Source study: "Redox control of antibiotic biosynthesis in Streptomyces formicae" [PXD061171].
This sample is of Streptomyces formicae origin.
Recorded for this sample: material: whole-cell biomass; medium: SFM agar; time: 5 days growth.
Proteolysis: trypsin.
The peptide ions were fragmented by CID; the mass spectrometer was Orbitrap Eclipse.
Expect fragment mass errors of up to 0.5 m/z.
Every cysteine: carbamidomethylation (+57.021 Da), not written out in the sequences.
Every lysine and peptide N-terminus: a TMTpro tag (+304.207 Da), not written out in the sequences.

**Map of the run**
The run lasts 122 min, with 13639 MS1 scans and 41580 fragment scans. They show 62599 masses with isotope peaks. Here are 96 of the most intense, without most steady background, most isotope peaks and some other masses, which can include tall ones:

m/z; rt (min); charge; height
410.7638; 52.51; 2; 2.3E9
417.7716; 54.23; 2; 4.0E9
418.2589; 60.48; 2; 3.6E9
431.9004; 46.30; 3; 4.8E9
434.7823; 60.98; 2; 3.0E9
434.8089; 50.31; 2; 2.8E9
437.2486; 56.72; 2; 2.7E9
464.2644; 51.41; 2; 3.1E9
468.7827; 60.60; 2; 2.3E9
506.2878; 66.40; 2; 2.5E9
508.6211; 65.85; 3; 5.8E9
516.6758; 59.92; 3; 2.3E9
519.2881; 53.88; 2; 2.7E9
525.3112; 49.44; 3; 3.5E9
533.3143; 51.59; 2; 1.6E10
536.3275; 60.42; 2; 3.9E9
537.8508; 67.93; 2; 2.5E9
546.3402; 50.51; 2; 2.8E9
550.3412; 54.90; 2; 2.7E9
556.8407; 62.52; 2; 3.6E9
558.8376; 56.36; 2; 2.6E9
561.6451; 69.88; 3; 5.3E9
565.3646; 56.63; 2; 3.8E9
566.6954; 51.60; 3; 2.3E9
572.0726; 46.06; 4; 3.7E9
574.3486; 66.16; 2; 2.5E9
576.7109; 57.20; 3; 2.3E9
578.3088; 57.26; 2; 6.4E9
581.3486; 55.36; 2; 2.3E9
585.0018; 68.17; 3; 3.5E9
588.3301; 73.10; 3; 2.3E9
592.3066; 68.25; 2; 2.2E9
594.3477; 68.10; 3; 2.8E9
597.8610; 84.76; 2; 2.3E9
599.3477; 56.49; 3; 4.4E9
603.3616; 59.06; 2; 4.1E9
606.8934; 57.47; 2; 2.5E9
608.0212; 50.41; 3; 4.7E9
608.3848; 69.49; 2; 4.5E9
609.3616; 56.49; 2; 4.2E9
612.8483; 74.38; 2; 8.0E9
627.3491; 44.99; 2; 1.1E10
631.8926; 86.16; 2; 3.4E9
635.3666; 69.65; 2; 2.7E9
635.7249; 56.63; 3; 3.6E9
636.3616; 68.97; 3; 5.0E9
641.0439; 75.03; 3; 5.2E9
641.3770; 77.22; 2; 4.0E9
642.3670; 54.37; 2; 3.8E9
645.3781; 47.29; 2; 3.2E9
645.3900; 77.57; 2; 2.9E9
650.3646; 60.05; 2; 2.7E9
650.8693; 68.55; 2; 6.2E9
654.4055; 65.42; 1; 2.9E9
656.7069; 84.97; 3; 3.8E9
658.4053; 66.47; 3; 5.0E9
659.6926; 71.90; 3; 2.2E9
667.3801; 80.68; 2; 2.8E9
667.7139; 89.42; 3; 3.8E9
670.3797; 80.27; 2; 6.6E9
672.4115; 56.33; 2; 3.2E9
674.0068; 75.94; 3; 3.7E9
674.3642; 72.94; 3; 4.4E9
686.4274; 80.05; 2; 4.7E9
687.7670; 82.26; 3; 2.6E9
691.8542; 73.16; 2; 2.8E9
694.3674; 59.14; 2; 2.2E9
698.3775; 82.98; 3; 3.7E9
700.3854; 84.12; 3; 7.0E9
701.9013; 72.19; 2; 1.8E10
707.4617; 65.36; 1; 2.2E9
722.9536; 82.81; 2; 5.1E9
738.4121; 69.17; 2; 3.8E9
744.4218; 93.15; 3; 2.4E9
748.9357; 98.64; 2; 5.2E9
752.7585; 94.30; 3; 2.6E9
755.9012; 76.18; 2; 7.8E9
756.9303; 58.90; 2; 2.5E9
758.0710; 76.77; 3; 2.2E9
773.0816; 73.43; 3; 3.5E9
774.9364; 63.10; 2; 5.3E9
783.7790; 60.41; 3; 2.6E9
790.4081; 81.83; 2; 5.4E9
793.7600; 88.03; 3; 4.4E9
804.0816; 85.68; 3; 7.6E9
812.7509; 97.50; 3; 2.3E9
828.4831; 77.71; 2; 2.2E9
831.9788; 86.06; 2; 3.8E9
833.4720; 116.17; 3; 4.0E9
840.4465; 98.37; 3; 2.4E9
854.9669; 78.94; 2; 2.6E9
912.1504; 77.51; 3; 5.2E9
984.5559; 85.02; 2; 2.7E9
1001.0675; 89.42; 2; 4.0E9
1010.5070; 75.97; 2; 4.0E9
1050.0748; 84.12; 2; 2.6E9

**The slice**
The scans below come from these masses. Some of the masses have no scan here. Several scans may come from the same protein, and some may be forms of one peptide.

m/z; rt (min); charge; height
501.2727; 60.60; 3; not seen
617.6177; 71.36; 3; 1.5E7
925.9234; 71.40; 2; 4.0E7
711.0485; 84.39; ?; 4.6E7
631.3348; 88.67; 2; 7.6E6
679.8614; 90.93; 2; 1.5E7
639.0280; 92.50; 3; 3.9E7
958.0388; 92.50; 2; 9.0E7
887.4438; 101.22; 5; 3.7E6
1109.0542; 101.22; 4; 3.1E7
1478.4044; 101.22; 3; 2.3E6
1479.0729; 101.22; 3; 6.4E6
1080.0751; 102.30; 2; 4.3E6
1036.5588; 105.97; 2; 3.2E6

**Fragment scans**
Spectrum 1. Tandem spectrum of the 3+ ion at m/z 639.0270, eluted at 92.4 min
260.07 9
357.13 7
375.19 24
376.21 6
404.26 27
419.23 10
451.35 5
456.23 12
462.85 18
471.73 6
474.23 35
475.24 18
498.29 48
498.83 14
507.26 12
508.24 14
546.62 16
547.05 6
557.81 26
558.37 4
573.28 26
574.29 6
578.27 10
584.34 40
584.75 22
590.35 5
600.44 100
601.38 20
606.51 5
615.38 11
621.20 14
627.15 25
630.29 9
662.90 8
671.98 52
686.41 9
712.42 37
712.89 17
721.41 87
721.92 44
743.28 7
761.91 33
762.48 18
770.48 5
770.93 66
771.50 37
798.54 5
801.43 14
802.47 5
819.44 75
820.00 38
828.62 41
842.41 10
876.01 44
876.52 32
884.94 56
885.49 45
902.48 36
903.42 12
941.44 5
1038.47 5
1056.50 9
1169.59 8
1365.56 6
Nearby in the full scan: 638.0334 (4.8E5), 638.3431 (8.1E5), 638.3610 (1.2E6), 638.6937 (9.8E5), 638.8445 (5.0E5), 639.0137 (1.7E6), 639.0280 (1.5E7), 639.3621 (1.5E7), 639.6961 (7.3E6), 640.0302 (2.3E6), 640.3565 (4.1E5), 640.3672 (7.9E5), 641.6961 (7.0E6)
Call: VPVPTGSATDLVVDLQ (prob. 99%)
Ions assigned: y2 = 260.07 | y3-H2O = 357.13 | y3 = 375.19 | b1 = 404.26 | y4-H2O = 456.23 | b7++ = 471.73 | y4 = 474.23 | b8-H2O++ = 498.29 | b8++ = 507.26 | b9++ = 557.81 | y5 = 573.28 | y5 isotope = 574.29 | b3 = 600.44 | b3 isotope = 601.38 | b10-H2O++ = 606.51 | b10++ = 615.38 | b11-H2O++ = 662.90 | b11++ = 671.98 | y6 = 686.41 | b12-H2O++ = 712.42 | b12++ = 721.41 | b13-H2O++ = 761.91 | a5 = 770.48 | b13++ = 770.93 | b5 = 798.54 | y7 = 801.43 | y7 isotope = 802.47 | b14-H2O++ = 819.44 | b14++ = 828.62 | b15-H2O++ = 876.01 | b15++ = 884.94 | y8 = 902.48 | y8 isotope = 903.42

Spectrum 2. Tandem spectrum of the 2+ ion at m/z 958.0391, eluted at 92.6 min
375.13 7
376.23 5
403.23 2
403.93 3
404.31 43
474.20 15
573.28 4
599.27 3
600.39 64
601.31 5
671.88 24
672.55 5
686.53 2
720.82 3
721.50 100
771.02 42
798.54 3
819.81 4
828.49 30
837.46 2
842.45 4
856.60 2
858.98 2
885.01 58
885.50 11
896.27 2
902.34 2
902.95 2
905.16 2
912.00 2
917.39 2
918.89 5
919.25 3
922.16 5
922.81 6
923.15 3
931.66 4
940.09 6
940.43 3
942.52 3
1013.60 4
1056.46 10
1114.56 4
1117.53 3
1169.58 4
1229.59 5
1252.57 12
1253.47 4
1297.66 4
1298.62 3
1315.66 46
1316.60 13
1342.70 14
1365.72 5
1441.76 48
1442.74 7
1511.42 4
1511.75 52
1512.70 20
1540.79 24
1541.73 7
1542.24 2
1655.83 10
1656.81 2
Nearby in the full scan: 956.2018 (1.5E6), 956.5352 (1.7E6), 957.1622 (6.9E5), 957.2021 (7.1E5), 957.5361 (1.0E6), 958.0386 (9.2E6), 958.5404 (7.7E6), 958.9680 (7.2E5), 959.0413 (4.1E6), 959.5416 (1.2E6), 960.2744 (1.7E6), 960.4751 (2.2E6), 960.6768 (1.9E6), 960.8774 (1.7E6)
The same neutral mass as scan 1, in a different charge state and at about the same time. The peaks in common include scan 1's b1, b3, b5, y3, y4, y5 and y8.
Call: VPVPTGSATDLVVDLQ (prob. 99%)
Ions assigned: y3 = 375.13 | b1 = 404.31 | y4 = 474.20 | y5 = 573.28 | b3 = 600.39 | b3 isotope = 601.31 | b5 = 798.54 | b6-H2O = 837.46 | y8-NH3 = 885.50 | y8 = 902.34 | b7 = 942.52 | b8 = 1013.60 | b9 = 1114.56 | y11 = 1117.53 | b10 = 1229.59 | y13-H2O = 1297.66 | y13 = 1315.66 | y13 isotope = 1316.60 | b11 = 1342.70 | b12 = 1441.76 | b12 isotope = 1442.74 | y15 = 1511.75 | y15 isotope = 1512.70 | b13 = 1540.79 | b13 isotope = 1541.73 | b14 = 1655.83 | b14 isotope = 1656.81

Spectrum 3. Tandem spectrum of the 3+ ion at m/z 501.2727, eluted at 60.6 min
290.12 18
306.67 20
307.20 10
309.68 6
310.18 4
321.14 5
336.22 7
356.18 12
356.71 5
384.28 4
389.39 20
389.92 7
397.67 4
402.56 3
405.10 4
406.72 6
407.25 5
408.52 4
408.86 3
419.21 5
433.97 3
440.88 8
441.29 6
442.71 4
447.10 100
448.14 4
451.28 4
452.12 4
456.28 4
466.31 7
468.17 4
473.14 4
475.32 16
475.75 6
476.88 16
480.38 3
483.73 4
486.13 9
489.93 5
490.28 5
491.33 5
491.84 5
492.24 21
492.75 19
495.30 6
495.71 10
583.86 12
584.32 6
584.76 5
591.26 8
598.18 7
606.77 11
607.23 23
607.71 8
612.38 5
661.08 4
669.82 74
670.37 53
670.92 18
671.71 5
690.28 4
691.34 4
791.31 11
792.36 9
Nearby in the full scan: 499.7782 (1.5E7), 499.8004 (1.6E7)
Call: AVHVTVWDDR (prob. 70%) / something else (prob. 30%)
Ions assigned: y2 = 290.12 | b3++ = 306.67 | b4++ = 356.18 | y3 = 405.10 | a2 or b6-H2O++ = 447.10 | b2 = 475.32 | y4 = 591.26 | b8++ = 607.23 | b3 = 612.38 | y5 = 690.28 | y6 = 791.31

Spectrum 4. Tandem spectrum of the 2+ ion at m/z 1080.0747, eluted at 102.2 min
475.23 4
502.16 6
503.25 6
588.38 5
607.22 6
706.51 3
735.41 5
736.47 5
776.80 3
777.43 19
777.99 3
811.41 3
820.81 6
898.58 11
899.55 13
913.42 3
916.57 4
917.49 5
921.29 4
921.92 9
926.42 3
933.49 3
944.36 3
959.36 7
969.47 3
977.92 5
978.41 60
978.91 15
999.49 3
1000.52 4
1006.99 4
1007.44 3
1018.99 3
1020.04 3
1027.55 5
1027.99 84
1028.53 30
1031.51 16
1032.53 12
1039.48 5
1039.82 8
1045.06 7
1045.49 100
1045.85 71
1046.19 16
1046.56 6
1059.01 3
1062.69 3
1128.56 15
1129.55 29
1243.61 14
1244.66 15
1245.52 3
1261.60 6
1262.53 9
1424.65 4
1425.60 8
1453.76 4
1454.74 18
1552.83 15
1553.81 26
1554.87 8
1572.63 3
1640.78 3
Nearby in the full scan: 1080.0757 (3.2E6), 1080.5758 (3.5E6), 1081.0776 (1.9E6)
Call: GILFYTEDPIVSSDIVS (prob. 90%)
Ions assigned: b2 = 475.23 | y5-H2O = 502.16 | b3 = 588.38 | y6 = 607.22 | b4 = 735.41 | b5 = 898.58 | y9 = 916.57 | b6 = 999.49 | y10 = 1031.51 | y10 isotope = 1032.53 | b7 = 1128.56 | b8 = 1243.61 | y12 = 1261.60 | y13 = 1424.65 | b10 = 1453.76 | b11 = 1552.83 | y14-H2O = 1553.81 | y14-H2O isotope = 1554.87

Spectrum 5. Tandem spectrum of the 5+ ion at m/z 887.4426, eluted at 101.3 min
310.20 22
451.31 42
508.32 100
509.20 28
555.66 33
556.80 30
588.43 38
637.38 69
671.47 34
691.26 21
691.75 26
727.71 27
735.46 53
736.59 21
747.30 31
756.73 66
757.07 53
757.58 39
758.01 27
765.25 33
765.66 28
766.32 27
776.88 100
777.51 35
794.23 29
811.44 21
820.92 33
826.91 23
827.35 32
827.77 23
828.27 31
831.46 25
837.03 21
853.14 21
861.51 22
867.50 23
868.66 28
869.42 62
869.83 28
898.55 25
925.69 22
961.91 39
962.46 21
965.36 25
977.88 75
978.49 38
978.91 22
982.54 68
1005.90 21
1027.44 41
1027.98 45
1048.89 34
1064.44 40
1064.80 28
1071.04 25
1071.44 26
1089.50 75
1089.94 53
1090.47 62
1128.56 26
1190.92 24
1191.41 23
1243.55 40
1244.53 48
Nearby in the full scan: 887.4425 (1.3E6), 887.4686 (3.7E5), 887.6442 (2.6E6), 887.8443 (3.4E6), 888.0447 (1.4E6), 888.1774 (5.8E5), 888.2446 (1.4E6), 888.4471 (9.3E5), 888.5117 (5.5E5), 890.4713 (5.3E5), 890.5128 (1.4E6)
Relative to scan 4, this peptide measures about 2274.04 Da heavier. The peaks in common include scan 4's b3, b4, b5 and b8.
Call: GILFYTEDPIVSSDIVSDPASCTFDSSLTM[+15.9949]VQEGK (prob. 90%)
Ions assigned: y1 = 451.31 | y2 = 508.32 | y2 isotope = 509.20 | b3 = 588.43 | y3 = 637.38 | b4 = 735.46 | b4 isotope = 736.59 | y12++ = 831.46 | b5 = 898.55 | y14++ = 961.91 | b17++ = 1071.44 | y17++ = 1089.50 | b7 or b18++ = 1128.56 | y19++ = 1190.92 | b8 = 1243.55

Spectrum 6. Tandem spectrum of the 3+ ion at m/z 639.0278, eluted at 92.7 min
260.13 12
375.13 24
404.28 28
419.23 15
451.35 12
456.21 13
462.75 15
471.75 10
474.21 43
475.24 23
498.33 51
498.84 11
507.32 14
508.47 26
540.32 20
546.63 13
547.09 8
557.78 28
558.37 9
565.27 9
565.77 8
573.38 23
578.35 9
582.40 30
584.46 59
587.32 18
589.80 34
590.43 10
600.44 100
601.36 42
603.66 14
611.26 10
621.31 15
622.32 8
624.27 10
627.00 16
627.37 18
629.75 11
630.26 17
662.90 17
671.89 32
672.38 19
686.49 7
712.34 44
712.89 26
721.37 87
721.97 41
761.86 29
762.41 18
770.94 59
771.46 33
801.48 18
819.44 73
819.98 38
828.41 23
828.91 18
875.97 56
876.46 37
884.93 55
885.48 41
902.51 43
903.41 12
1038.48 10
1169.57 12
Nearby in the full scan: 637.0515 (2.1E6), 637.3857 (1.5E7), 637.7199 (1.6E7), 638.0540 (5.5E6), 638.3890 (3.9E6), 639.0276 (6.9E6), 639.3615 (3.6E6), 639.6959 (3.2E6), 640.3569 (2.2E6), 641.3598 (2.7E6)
Same neutral mass as scan 2, in a different charge state and at about the same time. The peaks in common include that scan's b1, b3, y3, y4, y5 and y8.
Call: VPVPTGSATDLVVDLQ (prob. 99%)
Ions assigned: y2 = 260.13 | y3 = 375.13 | b1 = 404.28 | y4-H2O = 456.21 | y4 = 474.21 | b8-H2O++ = 498.33 | b8++ = 507.32 | b9++ = 557.78 | y5 = 573.38 | b3-H2O = 582.40 | b3 = 600.44 | b3 isotope = 601.36 | b11-H2O++ = 662.90 | b11++ = 671.89 | y6 = 686.49 | b12-H2O++ = 712.34 | b12++ = 721.37 | b13++ = 770.94 | y7 = 801.48 | b14-H2O++ = 819.44 | b14++ = 828.41 | b15-H2O++ = 875.97 | b15++ = 884.93 | y8 = 902.51 | y8 isotope = 903.41

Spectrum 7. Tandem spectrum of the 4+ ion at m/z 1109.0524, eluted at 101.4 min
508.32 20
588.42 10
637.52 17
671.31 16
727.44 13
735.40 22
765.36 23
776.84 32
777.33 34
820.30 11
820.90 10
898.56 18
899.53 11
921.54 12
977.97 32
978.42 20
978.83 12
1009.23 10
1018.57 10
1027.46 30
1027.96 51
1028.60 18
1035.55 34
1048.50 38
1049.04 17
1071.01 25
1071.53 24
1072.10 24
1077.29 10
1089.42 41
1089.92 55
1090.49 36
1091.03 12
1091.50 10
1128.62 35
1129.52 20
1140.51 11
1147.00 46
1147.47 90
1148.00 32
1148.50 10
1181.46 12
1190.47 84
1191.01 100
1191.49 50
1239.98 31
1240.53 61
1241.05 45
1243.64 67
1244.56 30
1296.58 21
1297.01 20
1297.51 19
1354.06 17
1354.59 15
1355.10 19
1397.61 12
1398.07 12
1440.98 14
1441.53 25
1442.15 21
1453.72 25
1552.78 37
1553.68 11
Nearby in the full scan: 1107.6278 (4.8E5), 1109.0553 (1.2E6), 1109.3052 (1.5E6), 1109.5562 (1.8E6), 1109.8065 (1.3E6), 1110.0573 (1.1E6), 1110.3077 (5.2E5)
Same neutral mass as scan 5, at another charge and at about the same time. Recurring here: that scan's b4, b5, b8, b17++, y2, y3, y17++ and y19++.
Call: GILFYTEDPIVSSDIVSDPASCTFDSSLTM[+15.9949]VQEGK (prob. 98%)
Ions assigned: y2 = 508.32 | b3 = 588.42 | y3 = 637.52 | b4 = 735.40 | y4 = 765.36 | b5 = 898.56 | b5 isotope = 899.53 | b17++ = 1071.01 | y17++ = 1089.92 | b7 or b18++ = 1128.62 | y18++ = 1147.47 | y19++ = 1191.01 | y20++ = 1240.53 | b8 = 1243.64 | b8 isotope = 1244.56 | y21++ = 1296.58 | y22++ = 1354.06 | y23++ = 1397.61 | y24++ = 1441.53 | b10 = 1453.72 | b11 = 1552.78 | b11 isotope = 1553.68

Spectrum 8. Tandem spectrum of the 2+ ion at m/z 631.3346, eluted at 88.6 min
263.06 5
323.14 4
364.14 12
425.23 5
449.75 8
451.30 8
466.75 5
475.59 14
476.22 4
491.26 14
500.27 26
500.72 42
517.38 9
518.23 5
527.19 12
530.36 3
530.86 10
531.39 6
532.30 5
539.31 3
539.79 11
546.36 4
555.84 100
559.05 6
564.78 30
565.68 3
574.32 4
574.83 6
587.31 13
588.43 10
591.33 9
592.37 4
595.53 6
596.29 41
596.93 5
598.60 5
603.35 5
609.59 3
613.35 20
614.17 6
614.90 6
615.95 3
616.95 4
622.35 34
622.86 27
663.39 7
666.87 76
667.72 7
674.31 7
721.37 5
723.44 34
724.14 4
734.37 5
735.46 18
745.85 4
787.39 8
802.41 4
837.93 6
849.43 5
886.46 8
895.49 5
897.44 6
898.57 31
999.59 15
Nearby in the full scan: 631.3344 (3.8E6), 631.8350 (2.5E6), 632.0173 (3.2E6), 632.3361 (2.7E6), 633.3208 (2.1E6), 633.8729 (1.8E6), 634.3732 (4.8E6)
Against scan 4, this peptide measures about 897.48 Da lighter. Shared peaks include scan 4's b3, b4, b5 and b6. Shifted by that mass: that scan's y12 to 364.14 (y3 here), y13 to 527.19 (y4 here).
Call: GILFYTED (prob. 99%)
Ions assigned: y2 = 263.06 | y3 = 364.14 | y4 = 527.19 | b3 = 588.43 | parent-H2O++ = 622.35 | y5 = 674.31 | b4 = 735.46 | y6 = 787.39 | b5 = 898.57 | b6 = 999.59

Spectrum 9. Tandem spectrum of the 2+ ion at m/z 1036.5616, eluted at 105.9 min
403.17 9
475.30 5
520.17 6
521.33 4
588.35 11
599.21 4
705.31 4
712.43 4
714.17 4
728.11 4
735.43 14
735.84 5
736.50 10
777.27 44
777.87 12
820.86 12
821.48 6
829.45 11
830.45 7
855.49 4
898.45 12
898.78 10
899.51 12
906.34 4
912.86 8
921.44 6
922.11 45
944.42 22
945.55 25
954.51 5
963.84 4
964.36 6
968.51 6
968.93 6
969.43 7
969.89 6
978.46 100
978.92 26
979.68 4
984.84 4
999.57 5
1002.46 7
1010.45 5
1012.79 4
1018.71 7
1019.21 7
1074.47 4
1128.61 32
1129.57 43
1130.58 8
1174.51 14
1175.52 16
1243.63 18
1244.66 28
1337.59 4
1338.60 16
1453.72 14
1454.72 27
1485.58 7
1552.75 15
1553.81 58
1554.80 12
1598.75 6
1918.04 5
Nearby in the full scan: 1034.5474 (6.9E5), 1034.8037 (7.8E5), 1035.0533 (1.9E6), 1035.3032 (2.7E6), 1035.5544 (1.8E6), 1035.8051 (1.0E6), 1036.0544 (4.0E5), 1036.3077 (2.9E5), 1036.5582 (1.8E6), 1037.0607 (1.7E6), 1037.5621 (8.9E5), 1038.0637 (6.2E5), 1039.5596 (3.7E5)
Relative to scan 4, the neutral mass is about 87.03 Da lighter. Recurring here: scan 4's b3, b4, b5, b6, b7, b8, b10 and b11. Shifted by that mass: scan 4's y6 to 520.17 (y5 here), y9 to 829.45 (y8 here), y10 to 944.42 (y9 here), y12 to 1174.51 (y11 here), y13 to 1337.59 (y12 here).
Call: GILFYTEDPIVSSDIV (prob. 99%)
Ions assigned: b2 = 475.30 | y5 = 520.17 | b3 = 588.35 | b4 = 735.43 | y8 = 829.45 | y8 isotope = 830.45 | b5 = 898.45 | y9 = 944.42 | b6 = 999.57 | b7 = 1128.61 | y11 = 1174.51 | b8 = 1243.63 | y12 = 1337.59 | b10 = 1453.72 | b11 = 1552.75

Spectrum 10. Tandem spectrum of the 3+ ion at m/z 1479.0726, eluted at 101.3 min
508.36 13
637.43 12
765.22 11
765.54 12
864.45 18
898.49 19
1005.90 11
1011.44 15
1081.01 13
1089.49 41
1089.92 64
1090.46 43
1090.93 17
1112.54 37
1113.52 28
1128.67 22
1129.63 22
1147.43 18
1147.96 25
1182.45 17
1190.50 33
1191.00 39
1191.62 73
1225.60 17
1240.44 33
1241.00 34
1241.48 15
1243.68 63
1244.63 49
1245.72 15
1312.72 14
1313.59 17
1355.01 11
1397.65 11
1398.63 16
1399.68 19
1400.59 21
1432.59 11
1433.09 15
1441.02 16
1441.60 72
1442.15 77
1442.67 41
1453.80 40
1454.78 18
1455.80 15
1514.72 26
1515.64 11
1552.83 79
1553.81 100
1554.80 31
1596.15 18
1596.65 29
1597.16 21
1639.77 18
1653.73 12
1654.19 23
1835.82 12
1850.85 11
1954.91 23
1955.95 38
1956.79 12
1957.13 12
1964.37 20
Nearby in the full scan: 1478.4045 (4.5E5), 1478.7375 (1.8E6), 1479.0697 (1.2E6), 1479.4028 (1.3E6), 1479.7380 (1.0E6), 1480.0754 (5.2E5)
Call: GILFYTEDPIVSSDIVSDPASCTFDSSLTM[+15.9949]VQEGK via the M+2 peak (prob. 99%)
Ions assigned: y2 = 508.36 | y3 = 637.43 | y4 = 765.54 | y5 = 864.45 | b5 = 898.49 | y6 = 1011.44 | y17-NH3++ or y17-H2O++ = 1081.01 | y17++ = 1089.92 | y7 = 1112.54 | y7 isotope = 1113.52 | b7 or b18++ = 1128.67 | y18++ = 1147.43 | y19++ = 1191.00 | y8 = 1225.60 | y20++ = 1240.44 | b8 = 1243.68 | b8 isotope = 1244.63 | y9 = 1312.72 | y23++ = 1397.65 | y10 = 1399.68 | y10 isotope = 1400.59 | y24-NH3++ or y24-H2O++ = 1432.59 | y24++ = 1441.60 | b10 = 1453.80 | b10 isotope = 1454.78 | y11 = 1514.72 | y11 isotope = 1515.64 | b11 = 1552.83 | b12 = 1639.77 | y28++ = 1653.73 | b15 = 1954.91

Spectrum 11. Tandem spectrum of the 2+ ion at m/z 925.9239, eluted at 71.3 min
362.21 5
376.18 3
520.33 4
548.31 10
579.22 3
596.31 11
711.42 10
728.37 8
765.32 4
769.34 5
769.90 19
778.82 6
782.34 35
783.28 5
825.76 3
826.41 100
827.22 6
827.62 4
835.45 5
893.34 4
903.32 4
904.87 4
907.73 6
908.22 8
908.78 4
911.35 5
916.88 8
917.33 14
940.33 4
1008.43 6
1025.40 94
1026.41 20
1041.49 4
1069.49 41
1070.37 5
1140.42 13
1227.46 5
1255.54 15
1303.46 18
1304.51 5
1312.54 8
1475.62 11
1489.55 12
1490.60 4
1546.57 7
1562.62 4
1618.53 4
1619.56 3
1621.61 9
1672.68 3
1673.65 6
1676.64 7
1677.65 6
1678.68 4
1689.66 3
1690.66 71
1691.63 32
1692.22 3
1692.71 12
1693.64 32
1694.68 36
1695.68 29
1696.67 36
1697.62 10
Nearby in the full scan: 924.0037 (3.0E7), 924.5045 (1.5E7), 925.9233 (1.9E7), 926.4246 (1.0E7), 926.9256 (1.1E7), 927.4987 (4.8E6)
Call: GWYDNEWGYSNR (prob. 99%)
Ions assigned: b1 = 362.21 | y3 = 376.18 | a2 = 520.33 | b2 = 548.31 | y5-NH3 = 579.22 | y5 = 596.31 | b3 = 711.42 | y6-NH3 = 765.32 | y6 = 782.34 | y6 isotope = 783.28 | b4 = 826.41 | b4 isotope = 827.22 | y7-H2O = 893.34 | y7 = 911.35 | parent-H2O++ = 916.88 | b5 = 940.33 | y8-NH3 = 1008.43 | y8 = 1025.40 | y8 isotope = 1026.41 | a6 = 1041.49 | b6 = 1069.49 | b6 isotope = 1070.37 | y9 = 1140.42 | a7 = 1227.46 | b7 = 1255.54 | y10 = 1303.46 | y10 isotope = 1304.51 | b8 = 1312.54 | b9 = 1475.62 | y11 = 1489.55 | y11 isotope = 1490.60 | b10 = 1562.62 | b11 = 1676.64 | b11 isotope = 1677.65

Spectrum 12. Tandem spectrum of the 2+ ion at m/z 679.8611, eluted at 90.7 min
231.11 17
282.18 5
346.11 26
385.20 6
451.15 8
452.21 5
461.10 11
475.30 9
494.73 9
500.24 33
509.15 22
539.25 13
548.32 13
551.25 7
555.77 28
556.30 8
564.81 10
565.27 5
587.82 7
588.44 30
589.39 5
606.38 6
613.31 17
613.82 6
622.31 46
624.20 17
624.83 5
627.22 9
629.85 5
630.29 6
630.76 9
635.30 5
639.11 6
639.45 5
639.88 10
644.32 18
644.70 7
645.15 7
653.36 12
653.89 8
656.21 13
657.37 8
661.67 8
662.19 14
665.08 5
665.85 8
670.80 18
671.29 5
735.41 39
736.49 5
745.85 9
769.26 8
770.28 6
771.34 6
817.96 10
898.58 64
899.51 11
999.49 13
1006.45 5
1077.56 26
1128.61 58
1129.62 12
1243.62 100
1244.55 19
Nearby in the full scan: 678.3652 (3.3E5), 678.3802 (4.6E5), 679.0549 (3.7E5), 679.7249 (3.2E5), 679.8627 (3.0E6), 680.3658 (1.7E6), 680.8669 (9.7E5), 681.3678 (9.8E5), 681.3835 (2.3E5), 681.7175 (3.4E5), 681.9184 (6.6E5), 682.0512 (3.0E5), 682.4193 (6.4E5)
Against scan 8, the neutral mass is about 97.05 Da heavier. Shared peaks include that scan's b3, b4, b5 and b6. Moved by the same mass: scan 8's y3 to 461.10 (y4 here), y4 to 624.20 (y5 here), y5 to 771.34 (y6 here).
Call: GILFYTEDP (prob. 99%)
Ions assigned: y2 = 231.11 | y4 = 461.10 | b2 = 475.30 | b3 = 588.44 | b3 isotope = 589.39 | y5 = 624.20 | parent-H2O++ = 670.80 | b4 = 735.41 | b4 isotope = 736.49 | y6 = 771.34 | b5 = 898.58 | b5 isotope = 899.51 | b6 = 999.49 | b7 = 1128.61 | b7 isotope = 1129.62 | b8 = 1243.62 | b8 isotope = 1244.55

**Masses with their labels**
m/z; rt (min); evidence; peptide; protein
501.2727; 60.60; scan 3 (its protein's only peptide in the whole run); AVHVTVWDDR (uncertain); AB hydrolase-1 domain-containing protein (A0A291QL91), if the peptide is right (rests on one peptide)
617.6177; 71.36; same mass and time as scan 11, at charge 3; GWYDNEWGYSNR; NAD-dependent glyceraldehyde-3-phosphate dehydrogenase (A0A291Q5A1)
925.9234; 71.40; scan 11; GWYDNEWGYSNR; NAD-dependent glyceraldehyde-3-phosphate dehydrogenase (A0A291Q5A1)
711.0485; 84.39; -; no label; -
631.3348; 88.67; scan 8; GILFYTED; NAD-dependent glyceraldehyde-3-phosphate dehydrogenase (A0A291Q5A1)
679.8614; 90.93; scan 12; GILFYTEDP; NAD-dependent glyceraldehyde-3-phosphate dehydrogenase (A0A291Q5A1)
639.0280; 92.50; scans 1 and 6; VPVPTGSATDLVVDLQ; NAD-dependent glyceraldehyde-3-phosphate dehydrogenase (A0A291Q5A1)
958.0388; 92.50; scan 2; VPVPTGSATDLVVDLQ; NAD-dependent glyceraldehyde-3-phosphate dehydrogenase (A0A291Q5A1)
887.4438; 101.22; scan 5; GILFYTEDPIVSSDIVSDPASCTFDSSLTM[+15.9949]VQEGK; NAD-dependent glyceraldehyde-3-phosphate dehydrogenase (A0A291Q5A1)
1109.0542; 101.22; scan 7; GILFYTEDPIVSSDIVSDPASCTFDSSLTM[+15.9949]VQEGK; NAD-dependent glyceraldehyde-3-phosphate dehydrogenase (A0A291Q5A1)
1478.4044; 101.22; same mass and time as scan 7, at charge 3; GILFYTEDPIVSSDIVSDPASCTFDSSLTM[+15.9949]VQEGK; NAD-dependent glyceraldehyde-3-phosphate dehydrogenase (A0A291Q5A1)
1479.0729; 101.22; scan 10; GILFYTEDPIVSSDIVSDPASCTFDSSLTM[+15.9949]VQEGK via the M+2 peak; NAD-dependent glyceraldehyde-3-phosphate dehydrogenase (A0A291Q5A1)
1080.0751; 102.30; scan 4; GILFYTEDPIVSSDIVS; NAD-dependent glyceraldehyde-3-phosphate dehydrogenase (A0A291Q5A1)
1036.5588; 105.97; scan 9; GILFYTEDPIVSSDIV; NAD-dependent glyceraldehyde-3-phosphate dehydrogenase (A0A291Q5A1)

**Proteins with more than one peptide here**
- Scans 1, 2, 4, 5, 6, 7, 8, 9, 10, 11 and 12: 7 peptides of NAD-dependent glyceraldehyde-3-phosphate dehydrogenase (KY5_1871c, A0A291Q5A1). These scans cover residues 235-250, 273-307 and 313-324 of its 336 residues.